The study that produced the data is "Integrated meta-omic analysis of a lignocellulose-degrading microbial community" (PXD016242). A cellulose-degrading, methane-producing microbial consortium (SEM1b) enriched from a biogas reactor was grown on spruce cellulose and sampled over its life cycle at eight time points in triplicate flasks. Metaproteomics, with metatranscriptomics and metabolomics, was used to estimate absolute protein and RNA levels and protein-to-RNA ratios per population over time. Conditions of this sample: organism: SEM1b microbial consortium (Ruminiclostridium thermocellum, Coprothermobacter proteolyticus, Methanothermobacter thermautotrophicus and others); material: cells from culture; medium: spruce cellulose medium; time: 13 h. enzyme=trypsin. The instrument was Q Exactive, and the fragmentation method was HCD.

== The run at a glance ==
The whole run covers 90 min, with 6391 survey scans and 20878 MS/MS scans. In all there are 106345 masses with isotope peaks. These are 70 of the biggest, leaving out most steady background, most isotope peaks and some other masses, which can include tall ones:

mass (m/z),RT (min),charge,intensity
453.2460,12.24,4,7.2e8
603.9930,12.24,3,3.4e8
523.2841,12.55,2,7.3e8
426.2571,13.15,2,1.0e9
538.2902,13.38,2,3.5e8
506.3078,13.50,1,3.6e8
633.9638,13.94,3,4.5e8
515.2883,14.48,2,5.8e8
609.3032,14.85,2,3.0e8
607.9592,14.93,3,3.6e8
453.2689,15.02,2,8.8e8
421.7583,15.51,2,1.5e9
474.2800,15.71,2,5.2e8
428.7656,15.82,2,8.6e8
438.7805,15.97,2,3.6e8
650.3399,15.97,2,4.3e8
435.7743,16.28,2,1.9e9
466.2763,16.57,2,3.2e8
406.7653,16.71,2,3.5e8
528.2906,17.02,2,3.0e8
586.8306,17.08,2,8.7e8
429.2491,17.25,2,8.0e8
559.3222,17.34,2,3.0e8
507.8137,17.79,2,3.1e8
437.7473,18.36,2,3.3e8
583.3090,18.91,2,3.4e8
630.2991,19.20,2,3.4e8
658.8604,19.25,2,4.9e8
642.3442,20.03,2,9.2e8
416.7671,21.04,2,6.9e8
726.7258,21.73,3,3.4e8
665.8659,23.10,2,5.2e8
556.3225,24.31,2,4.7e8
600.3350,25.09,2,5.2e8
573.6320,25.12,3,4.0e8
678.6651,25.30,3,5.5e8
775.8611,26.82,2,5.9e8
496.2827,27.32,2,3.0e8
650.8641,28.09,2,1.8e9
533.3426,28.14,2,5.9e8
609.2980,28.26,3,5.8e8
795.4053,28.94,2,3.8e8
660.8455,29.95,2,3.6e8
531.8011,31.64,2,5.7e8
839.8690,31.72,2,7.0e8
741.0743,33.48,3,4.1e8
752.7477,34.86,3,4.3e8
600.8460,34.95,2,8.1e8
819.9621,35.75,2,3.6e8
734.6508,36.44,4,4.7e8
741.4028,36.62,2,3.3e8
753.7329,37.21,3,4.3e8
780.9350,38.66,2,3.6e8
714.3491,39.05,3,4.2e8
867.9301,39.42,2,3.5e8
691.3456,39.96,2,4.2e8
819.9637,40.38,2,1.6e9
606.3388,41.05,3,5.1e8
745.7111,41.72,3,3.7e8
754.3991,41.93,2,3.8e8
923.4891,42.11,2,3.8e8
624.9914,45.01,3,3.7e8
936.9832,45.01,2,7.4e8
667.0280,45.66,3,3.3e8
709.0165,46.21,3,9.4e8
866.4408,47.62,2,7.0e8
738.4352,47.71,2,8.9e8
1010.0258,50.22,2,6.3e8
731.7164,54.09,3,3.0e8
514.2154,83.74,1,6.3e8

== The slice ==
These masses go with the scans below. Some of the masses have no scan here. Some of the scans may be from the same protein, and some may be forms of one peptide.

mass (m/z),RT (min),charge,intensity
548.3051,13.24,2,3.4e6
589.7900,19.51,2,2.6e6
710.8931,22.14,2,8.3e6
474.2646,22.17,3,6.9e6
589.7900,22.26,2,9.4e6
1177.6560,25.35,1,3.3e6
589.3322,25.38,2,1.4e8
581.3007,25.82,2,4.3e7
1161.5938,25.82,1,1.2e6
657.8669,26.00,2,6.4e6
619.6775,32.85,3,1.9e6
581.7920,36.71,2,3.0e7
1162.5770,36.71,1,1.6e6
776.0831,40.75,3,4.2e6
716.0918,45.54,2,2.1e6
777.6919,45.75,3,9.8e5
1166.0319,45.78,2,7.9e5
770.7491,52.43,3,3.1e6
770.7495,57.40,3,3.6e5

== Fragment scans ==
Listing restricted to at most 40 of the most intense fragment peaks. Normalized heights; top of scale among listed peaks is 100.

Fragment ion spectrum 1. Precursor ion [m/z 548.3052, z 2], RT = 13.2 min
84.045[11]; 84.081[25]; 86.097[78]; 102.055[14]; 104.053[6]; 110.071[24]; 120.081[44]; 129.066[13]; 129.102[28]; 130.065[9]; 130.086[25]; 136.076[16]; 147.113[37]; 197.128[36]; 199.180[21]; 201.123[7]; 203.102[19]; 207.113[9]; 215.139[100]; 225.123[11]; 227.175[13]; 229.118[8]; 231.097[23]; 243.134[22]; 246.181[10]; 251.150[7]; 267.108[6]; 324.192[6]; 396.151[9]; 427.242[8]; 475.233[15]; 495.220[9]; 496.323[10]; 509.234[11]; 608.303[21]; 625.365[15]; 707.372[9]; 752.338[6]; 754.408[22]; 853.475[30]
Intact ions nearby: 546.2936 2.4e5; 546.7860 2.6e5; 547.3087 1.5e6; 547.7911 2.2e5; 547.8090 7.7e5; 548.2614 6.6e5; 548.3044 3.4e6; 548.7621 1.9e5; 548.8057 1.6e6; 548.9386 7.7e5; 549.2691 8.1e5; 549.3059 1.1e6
Fragment ions: 84.045 is imm. E-H2O; 84.081 is imm. K-NH3; 86.097 is imm. L/I; 102.055 is a_1; 110.071 is imm. H; 129.102 is y_1-H2O; 130.086 is y_1-NH3; 147.113 is y_1; 201.123 is int. VE-CO; 215.139 is a_2; 225.123 is b_2-H2O; 229.118 is int. VE; 243.134 is b_2; 246.181 is y_2; 251.150 is int. HL; 267.108 is int. EH; 324.192 is b_3-H2O; 396.151 is int. EEH; 427.242 is y_7²⁺; 495.220 is int. VEEH; 496.323 is y_4; 509.234 is int. EEHL; 625.365 is y_5; 754.408 is y_6; 853.475 is y_7
Suggested sequence: EIVEEHLVK
Assignment confidence: 0.99
Other contenders: none close

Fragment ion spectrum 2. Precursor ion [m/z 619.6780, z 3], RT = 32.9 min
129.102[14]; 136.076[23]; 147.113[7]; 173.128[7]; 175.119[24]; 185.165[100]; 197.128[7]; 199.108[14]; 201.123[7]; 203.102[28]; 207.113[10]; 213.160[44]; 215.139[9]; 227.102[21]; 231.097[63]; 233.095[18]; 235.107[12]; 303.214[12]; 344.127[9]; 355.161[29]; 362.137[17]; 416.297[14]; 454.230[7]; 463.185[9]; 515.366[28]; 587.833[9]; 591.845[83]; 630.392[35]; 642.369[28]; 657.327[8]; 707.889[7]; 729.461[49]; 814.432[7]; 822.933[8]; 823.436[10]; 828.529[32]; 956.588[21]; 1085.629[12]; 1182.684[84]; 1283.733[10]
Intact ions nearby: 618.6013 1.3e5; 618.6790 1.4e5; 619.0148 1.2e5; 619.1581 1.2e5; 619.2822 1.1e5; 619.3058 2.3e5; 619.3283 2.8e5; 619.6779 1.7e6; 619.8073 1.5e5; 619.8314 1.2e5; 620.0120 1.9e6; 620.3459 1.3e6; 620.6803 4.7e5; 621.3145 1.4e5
Fragment ions: 175.119 is y_1; 185.165 is a_2; 197.128 is int. LT-H2O; 199.108 is int. TP; 203.102 is int. TE-CO; 213.160 is b_2; 215.139 is int. LT; 227.102 is int. PE; 231.097 is int. TE; 233.095 is int. MT; 303.214 is y_2; 344.127 is int. TEM-H2O; 355.161 is int. PEQ; 362.137 is int. TEM; 416.297 is y_3; 454.230 is int. PEQV; 463.185 is int. TEMT; 515.366 is y_4; 591.845 is y_10²⁺; 630.392 is y_5; 642.369 is y_11²⁺; 657.327 is b_6-H2O; 707.889 is y_12²⁺; 729.461 is y_6; 822.933 is y_14²⁺; 823.436 is y_14²⁺ 13C; 828.529 is y_7; 956.588 is y_8; 1085.629 is y_9; 1182.684 is y_10; 1283.733 is y_11
Suggested sequence: VLTEMTPEQVVDVIKR
Assignment confidence: 0.99
Other contenders: none close

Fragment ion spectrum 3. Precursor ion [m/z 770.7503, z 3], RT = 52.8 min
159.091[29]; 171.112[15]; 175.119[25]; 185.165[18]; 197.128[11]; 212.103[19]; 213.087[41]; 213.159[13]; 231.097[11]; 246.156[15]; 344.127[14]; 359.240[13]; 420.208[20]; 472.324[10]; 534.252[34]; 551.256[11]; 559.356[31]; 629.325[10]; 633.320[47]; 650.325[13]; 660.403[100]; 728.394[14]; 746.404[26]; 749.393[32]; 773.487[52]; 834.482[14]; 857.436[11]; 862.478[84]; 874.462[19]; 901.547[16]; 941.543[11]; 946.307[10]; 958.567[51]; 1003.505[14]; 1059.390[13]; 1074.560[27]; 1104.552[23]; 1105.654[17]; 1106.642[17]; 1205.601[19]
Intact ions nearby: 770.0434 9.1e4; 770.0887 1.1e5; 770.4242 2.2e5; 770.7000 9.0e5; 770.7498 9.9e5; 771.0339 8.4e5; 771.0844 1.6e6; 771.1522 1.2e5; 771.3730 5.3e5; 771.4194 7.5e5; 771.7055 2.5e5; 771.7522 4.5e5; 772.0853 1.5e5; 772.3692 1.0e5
Fragment ions: 171.112 is int. VA; 175.119 is y_1; 185.165 is a_2; 213.087 is int. PN[+0.9840]; 213.159 is b_2; 246.156 is y_2; 344.127 is int. PN[+0.9840]M; 359.240 is y_3; 472.324 is y_4; 559.356 is y_5; 660.403 is y_6; 749.393 is b_7; 773.487 is y_7; 834.482 is a_8; 862.478 is b_8; 901.547 is y_8; 941.543 is y_9-NH3; 958.567 is y_9; 1074.560 is b_10; 1205.601 is b_11
Suggested sequence: VIVAHDNIPN[+0.9840]MFGQITSLIAR
Assignment confidence: 0.95
Other contenders: none close

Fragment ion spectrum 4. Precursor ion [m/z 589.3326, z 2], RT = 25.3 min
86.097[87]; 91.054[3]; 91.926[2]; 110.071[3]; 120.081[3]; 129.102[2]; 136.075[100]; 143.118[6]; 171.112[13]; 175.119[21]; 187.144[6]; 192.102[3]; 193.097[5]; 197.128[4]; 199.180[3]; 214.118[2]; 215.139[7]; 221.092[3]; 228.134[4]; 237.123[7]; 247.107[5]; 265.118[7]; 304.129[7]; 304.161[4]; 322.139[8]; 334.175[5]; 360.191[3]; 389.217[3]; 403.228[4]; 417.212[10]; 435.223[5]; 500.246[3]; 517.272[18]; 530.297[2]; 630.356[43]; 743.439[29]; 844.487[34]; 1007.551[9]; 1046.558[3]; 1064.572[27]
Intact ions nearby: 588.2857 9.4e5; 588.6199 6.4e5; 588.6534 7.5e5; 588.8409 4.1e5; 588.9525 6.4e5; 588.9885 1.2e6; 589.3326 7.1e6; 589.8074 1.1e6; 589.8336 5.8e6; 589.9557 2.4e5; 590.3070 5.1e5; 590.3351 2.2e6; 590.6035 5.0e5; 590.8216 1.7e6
Fragment ions: 86.097 is imm. L/I; 136.075 is imm. Y; 143.118 is a_2; 171.112 is b_2; 175.119 is y_1; 187.144 is int. TI-CO; 193.097 is int. GY-CO; 197.128 is int. TI-H2O; 214.118 is int. NV; 215.139 is int. TI; 221.092 is int. GY; 228.134 is int. LN; 237.123 is int. YT-CO; 247.107 is int. YT-H2O; 265.118 is int. YT; 304.129 is int. GYT-H2O; 304.161 is y_2; 322.139 is int. GYT; 334.175 is b_3; 403.228 is y_3; 417.212 is b_4-H2O; 435.223 is b_4; 500.246 is y_4-NH3; 517.272 is y_4; 530.297 is b_5-H2O; 630.356 is y_5; 743.439 is y_6; 844.487 is y_7; 1007.551 is y_8; 1046.558 is y_9-H2O; 1064.572 is y_9
Suggested sequence: IGYTILNVER
Assignment confidence: 0.99
Other contenders: none close

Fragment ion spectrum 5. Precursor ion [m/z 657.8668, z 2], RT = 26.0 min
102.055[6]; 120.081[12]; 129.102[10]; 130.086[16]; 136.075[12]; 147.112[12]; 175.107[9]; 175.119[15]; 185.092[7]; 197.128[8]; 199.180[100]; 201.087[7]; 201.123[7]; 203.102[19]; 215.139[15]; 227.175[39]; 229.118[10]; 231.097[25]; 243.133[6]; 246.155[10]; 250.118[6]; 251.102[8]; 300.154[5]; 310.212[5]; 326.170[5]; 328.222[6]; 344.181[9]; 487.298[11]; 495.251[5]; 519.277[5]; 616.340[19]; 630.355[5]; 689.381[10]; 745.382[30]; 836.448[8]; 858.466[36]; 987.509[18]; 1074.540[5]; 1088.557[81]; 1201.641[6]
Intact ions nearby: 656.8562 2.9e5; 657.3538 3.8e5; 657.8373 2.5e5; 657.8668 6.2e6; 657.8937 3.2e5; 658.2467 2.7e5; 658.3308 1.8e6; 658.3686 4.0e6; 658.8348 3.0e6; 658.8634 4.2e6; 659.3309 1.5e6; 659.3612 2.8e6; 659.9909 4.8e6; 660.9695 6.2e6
Fragment ions: 102.055 is imm. E; 175.119 is y_1; 197.128 is int. IT-H2O; 199.180 is a_2; 203.102 is int. TE-CO; 215.139 is int. IT; 227.175 is b_2; 231.097 is int. TE; 243.133 is int. EL; 246.155 is y_2; 310.212 is b_3-H2O; 326.170 is int. ITE-H2O; 328.222 is b_3; 344.181 is int. ITE; 487.298 is y_4; 616.340 is y_5; 745.382 is y_6; 858.466 is y_7; 987.509 is y_8; 1088.557 is y_9; 1201.641 is y_10
Suggested sequence: IITELEEQIAR
Assignment confidence: 0.99
Other contenders: none close

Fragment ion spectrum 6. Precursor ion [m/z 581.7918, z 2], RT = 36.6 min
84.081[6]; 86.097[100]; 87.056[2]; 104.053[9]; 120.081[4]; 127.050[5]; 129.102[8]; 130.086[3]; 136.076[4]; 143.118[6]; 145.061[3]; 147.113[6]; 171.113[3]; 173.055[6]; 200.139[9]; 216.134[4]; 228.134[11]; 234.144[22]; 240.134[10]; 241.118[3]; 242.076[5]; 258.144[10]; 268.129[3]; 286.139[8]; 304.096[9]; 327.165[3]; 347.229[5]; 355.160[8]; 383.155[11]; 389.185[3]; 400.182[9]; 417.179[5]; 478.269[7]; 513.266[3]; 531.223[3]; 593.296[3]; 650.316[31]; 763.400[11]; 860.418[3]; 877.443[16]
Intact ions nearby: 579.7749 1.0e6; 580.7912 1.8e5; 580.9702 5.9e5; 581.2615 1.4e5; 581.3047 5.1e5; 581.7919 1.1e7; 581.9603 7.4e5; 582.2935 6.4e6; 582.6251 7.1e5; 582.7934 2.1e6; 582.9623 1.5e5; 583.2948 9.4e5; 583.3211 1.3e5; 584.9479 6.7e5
Fragment ions: 84.081 is imm. K-NH3; 86.097 is imm. L/I; 87.056 is imm. N; 104.053 is imm. M; 129.102 is y_1-H2O; 130.086 is y_1-NH3; 143.118 is int. GI-CO; 145.061 is a_2; 147.113 is y_1; 171.113 is int. GI; 173.055 is b_2; 200.139 is int. IN-CO; 216.134 is y_2-H2O; 228.134 is int. IN; 234.144 is y_2; 258.144 is a_3; 268.129 is b_3-H2O; 286.139 is b_3; 304.096 is int. GDM; 347.229 is y_3; 383.155 is b_4-NH3; 400.182 is b_4; 417.179 is int. IGDM; 478.269 is y_4; 513.266 is b_5; 593.296 is y_5; 650.316 is y_6; 763.400 is y_7; 860.418 is y_8-NH3; 877.443 is y_8
Suggested sequence: N[+0.9840]GINIGDMISK
Assignment confidence: 0.98
Other contenders: none close

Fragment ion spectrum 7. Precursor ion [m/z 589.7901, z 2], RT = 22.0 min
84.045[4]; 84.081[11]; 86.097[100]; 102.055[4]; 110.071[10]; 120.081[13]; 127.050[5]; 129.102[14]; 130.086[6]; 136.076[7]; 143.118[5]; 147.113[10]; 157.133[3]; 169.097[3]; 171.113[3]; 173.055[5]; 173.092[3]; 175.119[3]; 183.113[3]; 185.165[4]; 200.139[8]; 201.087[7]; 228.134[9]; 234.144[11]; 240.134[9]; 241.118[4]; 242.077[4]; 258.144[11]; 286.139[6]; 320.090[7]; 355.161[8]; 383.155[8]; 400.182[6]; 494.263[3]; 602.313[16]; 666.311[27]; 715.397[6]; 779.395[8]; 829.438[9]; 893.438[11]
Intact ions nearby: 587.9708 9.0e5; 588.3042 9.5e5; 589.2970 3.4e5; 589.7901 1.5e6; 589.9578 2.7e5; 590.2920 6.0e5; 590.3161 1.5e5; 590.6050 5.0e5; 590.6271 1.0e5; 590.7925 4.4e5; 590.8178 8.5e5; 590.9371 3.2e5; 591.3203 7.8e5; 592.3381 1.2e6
Compared with scan 6, this peptide measures about 16.00 Da heavier. Shared peaks include scan 6's b_2, b_3, b_4, y_1 and y_2. Shifted by that mass: scan 6's y_4 to 494.263, y_6 to 666.311, y_7 to 779.395, y_8 to 893.438.
Fragment ions: 84.081 is imm. K-NH3; 86.097 is imm. L/I; 129.102 is y_1-H2O; 130.086 is y_1-NH3; 143.118 is int. GI-CO; 147.113 is y_1; 171.113 is int. GI; 173.055 is b_2; 200.139 is int. IN-CO; 228.134 is int. IN; 234.144 is y_2; 258.144 is a_3; 286.139 is b_3; 320.090 is int. GDM[+15.9949]; 383.155 is b_4-NH3; 400.182 is b_4; 494.263 is y_4; 602.313 is y_6-CH4SO; 666.311 is y_6; 715.397 is y_7-CH4SO; 779.395 is y_7; 829.438 is y_8-CH4SO; 893.438 is y_8
Suggested sequence: N[+0.9840]GINIGDM[+15.9949]ISK
Assignment confidence: 0.98
Other contenders: none close

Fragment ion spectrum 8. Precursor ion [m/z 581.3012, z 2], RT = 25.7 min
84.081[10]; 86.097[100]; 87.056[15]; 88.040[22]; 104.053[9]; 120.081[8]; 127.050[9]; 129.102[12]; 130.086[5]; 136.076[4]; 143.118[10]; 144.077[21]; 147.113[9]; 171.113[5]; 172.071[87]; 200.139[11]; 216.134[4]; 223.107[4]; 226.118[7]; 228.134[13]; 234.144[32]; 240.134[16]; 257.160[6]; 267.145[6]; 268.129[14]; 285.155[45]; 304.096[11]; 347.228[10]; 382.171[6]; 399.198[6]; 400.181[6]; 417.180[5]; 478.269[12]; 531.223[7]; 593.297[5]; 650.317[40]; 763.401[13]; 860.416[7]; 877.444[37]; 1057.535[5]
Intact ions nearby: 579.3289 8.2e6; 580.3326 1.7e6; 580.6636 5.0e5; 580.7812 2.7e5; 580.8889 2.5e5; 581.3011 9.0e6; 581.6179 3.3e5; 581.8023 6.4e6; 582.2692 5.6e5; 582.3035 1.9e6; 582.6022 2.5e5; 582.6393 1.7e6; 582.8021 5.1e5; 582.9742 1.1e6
Relative to scan 6, the neutral mass is about 0.98 Da lighter. The peaks in common include scan 6's y_1, y_2, y_3, y_4, y_5, y_6, y_7 and y_8. Shifted by that mass: scan 6's b_2 to 172.071, b_3 to 285.155, b_4 to 399.198.
Fragment ions: 84.081 is imm. K-NH3; 86.097 is imm. L/I; 87.056 is a_1; 88.040 is imm. D; 104.053 is imm. M; 129.102 is y_1-H2O; 130.086 is y_1-NH3; 143.118 is int. GI-CO; 144.077 is a_2; 147.113 is y_1; 171.113 is int. GI; 172.071 is b_2; 200.139 is int. IN-CO; 216.134 is y_2-H2O; 228.134 is int. IN; 234.144 is y_2; 257.160 is a_3; 267.145 is b_3-H2O; 268.129 is b_3-NH3; 285.155 is b_3; 304.096 is int. GDM; 347.228 is y_3; 382.171 is b_4-NH3; 399.198 is b_4; 400.181 is int. NIGD; 417.180 is int. IGDM; 478.269 is y_4; 593.297 is y_5; 650.317 is y_6; 763.401 is y_7; 860.416 is y_8-NH3; 877.444 is y_8
Suggested sequence: NGINIGDMISK
Assignment confidence: 0.99
Other contenders: none close

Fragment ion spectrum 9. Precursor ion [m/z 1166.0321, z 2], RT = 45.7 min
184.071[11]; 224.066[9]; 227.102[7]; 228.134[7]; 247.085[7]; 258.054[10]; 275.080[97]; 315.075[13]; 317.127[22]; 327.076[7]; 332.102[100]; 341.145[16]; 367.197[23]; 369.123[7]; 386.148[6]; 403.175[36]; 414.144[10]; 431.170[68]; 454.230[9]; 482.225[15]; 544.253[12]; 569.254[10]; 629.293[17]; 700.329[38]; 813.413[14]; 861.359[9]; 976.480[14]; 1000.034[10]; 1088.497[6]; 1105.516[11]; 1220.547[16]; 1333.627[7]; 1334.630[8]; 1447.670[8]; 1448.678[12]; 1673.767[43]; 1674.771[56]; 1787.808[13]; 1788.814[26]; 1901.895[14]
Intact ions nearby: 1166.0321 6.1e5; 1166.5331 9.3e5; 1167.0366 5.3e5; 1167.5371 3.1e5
Fragment ions: 227.102 is int. PE; 228.134 is int. IN; 247.085 is a_2; 258.054 is b_2-NH3; 275.080 is b_2; 315.075 is b_3-NH3; 317.127 is int. C[+57.0215]GV; 332.102 is b_3; 341.145 is int. NPE; 367.197 is y_3; 403.175 is a_4; 414.144 is b_4-NH3; 431.170 is b_4; 454.230 is int. INPE; 482.225 is y_4; 544.253 is b_5; 569.254 is int. PENID; 629.293 is y_5; 700.329 is y_6; 813.413 is y_7; 976.480 is y_8; 1088.497 is y_9-NH3; 1105.516 is y_9; 1220.547 is y_10; 1333.627 is y_11; 1334.630 is y_11 13C; 1447.670 is y_12; 1448.678 is y_12 13C; 1673.767 is y_14; 1674.771 is y_14 13C; 1787.808 is y_15; 1788.814 is y_15 13C
Suggested sequence: NC[+57.0215]GVINPENIDEYIAFDGYK
Assignment confidence: 0.99
Other contenders: none close

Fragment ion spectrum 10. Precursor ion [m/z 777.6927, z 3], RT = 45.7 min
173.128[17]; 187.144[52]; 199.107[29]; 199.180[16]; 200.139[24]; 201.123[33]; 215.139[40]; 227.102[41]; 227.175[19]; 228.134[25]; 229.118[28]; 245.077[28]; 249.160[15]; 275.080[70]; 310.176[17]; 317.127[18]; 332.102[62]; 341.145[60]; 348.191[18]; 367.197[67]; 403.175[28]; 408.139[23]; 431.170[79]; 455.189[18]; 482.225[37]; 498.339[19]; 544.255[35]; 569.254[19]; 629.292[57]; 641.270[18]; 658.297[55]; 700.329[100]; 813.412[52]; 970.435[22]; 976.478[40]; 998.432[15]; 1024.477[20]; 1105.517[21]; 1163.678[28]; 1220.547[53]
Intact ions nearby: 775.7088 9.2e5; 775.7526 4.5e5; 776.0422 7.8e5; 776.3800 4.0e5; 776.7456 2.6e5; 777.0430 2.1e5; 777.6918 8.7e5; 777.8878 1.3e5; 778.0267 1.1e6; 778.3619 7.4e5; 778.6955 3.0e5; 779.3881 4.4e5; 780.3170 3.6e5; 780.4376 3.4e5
The same neutral mass as scan 9, at another charge and at about the same time. Shared peaks include scan 9's y_3, y_4, y_5, y_6, y_7, y_8, y_9 and y_10.
Fragment ions: 199.107 is int. PE-CO; 200.139 is int. IN-CO; 201.123 is int. ID-CO; 227.102 is int. PE; 228.134 is int. IN; 229.118 is int. ID; 245.077 is int. DE; 275.080 is b_2; 310.176 is y_2; 317.127 is int. C[+57.0215]GV; 332.102 is b_3; 341.145 is int. NPE; 348.191 is int. YIA; 367.197 is y_3; 403.175 is a_4; 408.139 is int. DEY; 431.170 is b_4; 455.189 is int. NPEN; 482.225 is y_4; 544.255 is b_5; 569.254 is int. PENID; 629.292 is y_5; 641.270 is b_6-NH3; 658.297 is b_6; 700.329 is y_6; 813.412 is y_7; 970.435 is a_9; 976.478 is y_8; 998.432 is b_9; 1105.517 is y_9; 1220.547 is y_10
Suggested sequence: NC[+57.0215]GVINPENIDEYIAFDGYK
Assignment confidence: 0.99
Other contenders: none close

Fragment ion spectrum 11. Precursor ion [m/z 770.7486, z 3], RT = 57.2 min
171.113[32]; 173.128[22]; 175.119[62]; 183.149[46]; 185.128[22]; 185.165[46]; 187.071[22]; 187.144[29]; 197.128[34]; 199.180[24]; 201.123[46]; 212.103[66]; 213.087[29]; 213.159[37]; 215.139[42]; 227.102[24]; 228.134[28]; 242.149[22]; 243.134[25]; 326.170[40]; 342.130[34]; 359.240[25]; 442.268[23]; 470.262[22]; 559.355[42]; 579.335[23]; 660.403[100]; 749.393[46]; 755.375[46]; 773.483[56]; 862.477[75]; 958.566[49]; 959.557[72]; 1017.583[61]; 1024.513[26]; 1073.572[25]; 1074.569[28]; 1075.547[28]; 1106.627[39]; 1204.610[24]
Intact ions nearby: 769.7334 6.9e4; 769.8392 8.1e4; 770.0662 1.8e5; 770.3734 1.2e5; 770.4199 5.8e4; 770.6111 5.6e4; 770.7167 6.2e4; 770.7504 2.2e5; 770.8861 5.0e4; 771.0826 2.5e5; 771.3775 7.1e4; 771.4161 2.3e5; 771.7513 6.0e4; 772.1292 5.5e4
Same precursor as scan 3, but 4 min later. A modification may sit on another residue here, which would move the fragments between the two sites. Recurring here: scan 3's b_2, b_7, b_8, y_1, y_3, y_5, y_6 and y_7.
Fragment ions: 171.113 is int. VA; 173.128 is int. SL-CO; 175.119 is y_1; 185.128 is int. IA; 185.165 is a_2; 187.071 is int. GQ[+0.9840]; 187.144 is int. IT-CO; 197.128 is int. IT-H2O; 201.123 is int. SL; 212.103 is int. PN; 213.159 is b_2; 215.139 is int. IT; 228.134 is int. NI; 243.134 is int. Q[+0.9840]I; 359.240 is y_3; 559.355 is y_5; 660.403 is y_6; 749.393 is b_7; 773.483 is y_7; 862.477 is b_8; 959.557 is y_9; 1073.572 is b_10; 1074.569 is b_10 13C; 1106.627 is y_10; 1204.610 is b_11
Suggested sequence: VIVAHDNIPNMFGQ[+0.9840]ITSLIAR
Assignment confidence: 0.90
Other contenders: none close

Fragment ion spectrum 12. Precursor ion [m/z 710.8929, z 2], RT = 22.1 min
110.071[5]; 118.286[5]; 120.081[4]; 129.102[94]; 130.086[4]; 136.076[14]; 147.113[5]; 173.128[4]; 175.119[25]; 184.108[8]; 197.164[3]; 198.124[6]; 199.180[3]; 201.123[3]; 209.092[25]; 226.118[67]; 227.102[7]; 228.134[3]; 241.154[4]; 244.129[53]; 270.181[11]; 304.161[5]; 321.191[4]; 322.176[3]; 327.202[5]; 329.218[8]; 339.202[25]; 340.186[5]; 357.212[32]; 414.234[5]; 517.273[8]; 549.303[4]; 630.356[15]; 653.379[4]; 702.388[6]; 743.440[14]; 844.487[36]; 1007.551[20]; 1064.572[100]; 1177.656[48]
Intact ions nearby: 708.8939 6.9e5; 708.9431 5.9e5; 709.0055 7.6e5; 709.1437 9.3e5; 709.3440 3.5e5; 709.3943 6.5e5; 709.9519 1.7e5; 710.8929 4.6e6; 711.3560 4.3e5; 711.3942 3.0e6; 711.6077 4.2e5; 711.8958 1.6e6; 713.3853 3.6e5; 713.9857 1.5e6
Relative to scan 4, the neutral mass is about 243.12 Da heavier. Shared peaks include that scan's y_1, y_2, y_4, y_5, y_6, y_7, y_8 and y_9. Shifted by that mass: that scan's b_2 to 414.234 (b_4 here).
Fragment ions: 136.076 is imm. Y; 175.119 is y_1; 226.118 is b_2-H2O; 227.102 is b_2-NH3; 228.134 is int. LN; 244.129 is b_2; 304.161 is y_2; 327.202 is int. LNV; 329.218 is a_3; 339.202 is b_3-H2O; 340.186 is b_3-NH3; 357.212 is b_3; 414.234 is b_4; 517.273 is y_4; 630.356 is y_5; 653.379 is y_11²⁺; 743.440 is y_6; 844.487 is y_7; 1007.551 is y_8; 1064.572 is y_9; 1177.656 is y_10
Suggested sequence: DKIGYTILNVER
Assignment confidence: 0.99
Other contenders: none close

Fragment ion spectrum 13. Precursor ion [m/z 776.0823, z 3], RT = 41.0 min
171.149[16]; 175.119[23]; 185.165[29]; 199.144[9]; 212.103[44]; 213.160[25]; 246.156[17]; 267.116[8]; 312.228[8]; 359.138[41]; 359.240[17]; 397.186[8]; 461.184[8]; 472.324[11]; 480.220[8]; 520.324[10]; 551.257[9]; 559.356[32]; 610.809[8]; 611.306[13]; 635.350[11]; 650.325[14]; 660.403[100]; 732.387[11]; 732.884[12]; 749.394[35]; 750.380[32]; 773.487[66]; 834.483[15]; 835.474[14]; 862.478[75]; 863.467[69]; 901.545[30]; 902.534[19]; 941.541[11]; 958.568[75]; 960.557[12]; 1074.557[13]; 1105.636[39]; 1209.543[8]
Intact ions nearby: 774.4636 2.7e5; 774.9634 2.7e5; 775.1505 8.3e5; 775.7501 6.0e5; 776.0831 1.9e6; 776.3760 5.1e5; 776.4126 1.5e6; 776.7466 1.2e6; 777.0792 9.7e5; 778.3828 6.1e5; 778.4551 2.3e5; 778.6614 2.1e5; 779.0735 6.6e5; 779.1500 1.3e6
Compared with scan 3, the neutral mass is about 16.00 Da heavier. The peaks in common include scan 3's y_2, y_3, y_4, y_5, y_6, y_7, y_8 and y_9.
Fragment ions: 175.119 is y_1; 185.165 is a_2; 213.160 is b_2; 246.156 is y_2; 312.228 is b_3; 359.240 is y_3; 472.324 is y_4; 480.220 is int. HDNI; 520.324 is b_5; 559.356 is y_5; 611.306 is b_11²⁺; 635.350 is b_6; 660.403 is y_6; 732.884 is y_13²⁺; 749.394 is b_7; 773.487 is y_7; 834.483 is a_8; 862.478 is b_8; 901.545 is y_8; 941.541 is y_9-NH3; 958.568 is y_9; 1074.557 is b_10; 1105.636 is y_10
Suggested sequence: VIVAHDNIPN[+0.9840]M[+15.9949]FGQITSLIAR
Assignment confidence: 0.55
Other contenders: VIVAHDN[+0.9840]IPNM[+15.9949]FGQITSLIAR, 0.20; VIVAHDNIPNM[+15.9949]FGQITSLIAR isolated at M+1, 0.20

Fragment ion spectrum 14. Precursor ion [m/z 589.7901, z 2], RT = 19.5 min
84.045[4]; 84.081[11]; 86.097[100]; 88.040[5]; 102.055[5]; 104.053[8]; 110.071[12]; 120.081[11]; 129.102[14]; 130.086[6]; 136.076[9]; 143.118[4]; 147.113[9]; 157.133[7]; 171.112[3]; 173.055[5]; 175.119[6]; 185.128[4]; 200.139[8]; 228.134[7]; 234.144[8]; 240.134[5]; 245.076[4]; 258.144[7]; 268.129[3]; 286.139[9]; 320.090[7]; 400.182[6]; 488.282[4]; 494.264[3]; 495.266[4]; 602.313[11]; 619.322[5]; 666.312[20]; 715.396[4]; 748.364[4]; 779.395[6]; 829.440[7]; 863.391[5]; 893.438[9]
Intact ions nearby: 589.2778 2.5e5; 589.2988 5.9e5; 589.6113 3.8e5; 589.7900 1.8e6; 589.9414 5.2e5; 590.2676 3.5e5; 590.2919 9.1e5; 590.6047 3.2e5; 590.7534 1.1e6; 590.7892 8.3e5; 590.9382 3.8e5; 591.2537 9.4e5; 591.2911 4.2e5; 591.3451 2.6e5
The same precursor as scan 7, but 2 min earlier. Shared peaks include scan 7's b_3, b_4, y_1, y_2, y_4, y_6, y_7 and y_8.
Fragment ions: 84.081 is imm. K-NH3; 86.097 is imm. L/I; 88.040 is a_1; 104.053 is imm. M; 129.102 is y_1-H2O; 130.086 is y_1-NH3; 143.118 is int. GI-CO; 147.113 is y_1; 171.112 is int. GI; 173.055 is b_2; 200.139 is int. IN-CO; 228.134 is int. IN; 234.144 is y_2; 258.144 is a_3; 268.129 is b_3-H2O; 286.139 is b_3; 320.090 is int. GDM[+15.9949]; 400.182 is b_4; 494.264 is y_4; 602.313 is y_6-CH4SO; 666.312 is y_6; 715.396 is y_7-CH4SO; 779.395 is y_7; 829.440 is y_8-CH4SO; 893.438 is y_8
Suggested sequence: N[+0.9840]GINIGDM[+15.9949]ISK
Assignment confidence: 0.98
Other contenders: none close

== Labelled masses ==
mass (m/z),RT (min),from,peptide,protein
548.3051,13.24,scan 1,EIVEEHLVK,NADH dehydrogenase (Quinone) (A3DCA0)
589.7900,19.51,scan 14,N[+0.9840]GINIGDM[+15.9949]ISK,D-3-phosphoglycerate dehydrogenase (A3DJV2)
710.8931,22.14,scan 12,DKIGYTILNVER,D-3-phosphoglycerate dehydrogenase (A3DJV2)
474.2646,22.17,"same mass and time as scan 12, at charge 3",DKIGYTILNVER,D-3-phosphoglycerate dehydrogenase (A3DJV2)
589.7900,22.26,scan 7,N[+0.9840]GINIGDM[+15.9949]ISK,D-3-phosphoglycerate dehydrogenase (A3DJV2)
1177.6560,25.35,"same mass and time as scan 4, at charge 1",IGYTILNVER,D-3-phosphoglycerate dehydrogenase (A3DJV2)
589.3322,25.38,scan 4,IGYTILNVER,D-3-phosphoglycerate dehydrogenase (A3DJV2)
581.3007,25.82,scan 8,NGINIGDMISK,D-3-phosphoglycerate dehydrogenase (A3DJV2)
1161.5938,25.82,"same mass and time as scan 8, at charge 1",NGINIGDMISK,D-3-phosphoglycerate dehydrogenase (A3DJV2)
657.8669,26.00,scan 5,IITELEEQIAR,NADH dehydrogenase (Quinone) (A3DCA0)
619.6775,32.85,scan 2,VLTEMTPEQVVDVIKR,NADH dehydrogenase (Quinone) (A3DCA0)
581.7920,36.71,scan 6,N[+0.9840]GINIGDMISK,D-3-phosphoglycerate dehydrogenase (A3DJV2)
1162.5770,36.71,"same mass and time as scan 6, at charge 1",N[+0.9840]GINIGDMISK,D-3-phosphoglycerate dehydrogenase (A3DJV2)
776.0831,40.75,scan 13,VIVAHDNIPN[+0.9840]M[+15.9949]FGQITSLIAR (modification uncertain),D-3-phosphoglycerate dehydrogenase (A3DJV2)
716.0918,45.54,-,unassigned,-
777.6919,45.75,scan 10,NC[+57.0215]GVINPENIDEYIAFDGYK,NADH dehydrogenase (Quinone) (A3DCA0)
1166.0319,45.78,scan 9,NC[+57.0215]GVINPENIDEYIAFDGYK,NADH dehydrogenase (Quinone) (A3DCA0)
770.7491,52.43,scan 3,VIVAHDNIPN[+0.9840]MFGQITSLIAR,D-3-phosphoglycerate dehydrogenase (A3DJV2)
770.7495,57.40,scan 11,VIVAHDNIPNMFGQ[+0.9840]ITSLIAR,D-3-phosphoglycerate dehydrogenase (A3DJV2)

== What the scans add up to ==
- Scans 1, 2, 5, 9 and 10: 4 peptides of NADH dehydrogenase (Quinone) (Cthe_0341, A3DCA0, Acetivibrio thermocellus). These scans cover residues 24-34, 77-85, 121-140 and 145-160 of its 597 residues.
- Scans 3, 4, 6, 7, 8, 11, 12, 13 and 14: 4 peptides of D-3-phosphoglycerate dehydrogenase (Cthe_3035, A3DJV2, Acetivibrio thermocellus). These scans cover residues 320-351 and 354-365 of its 391 residues.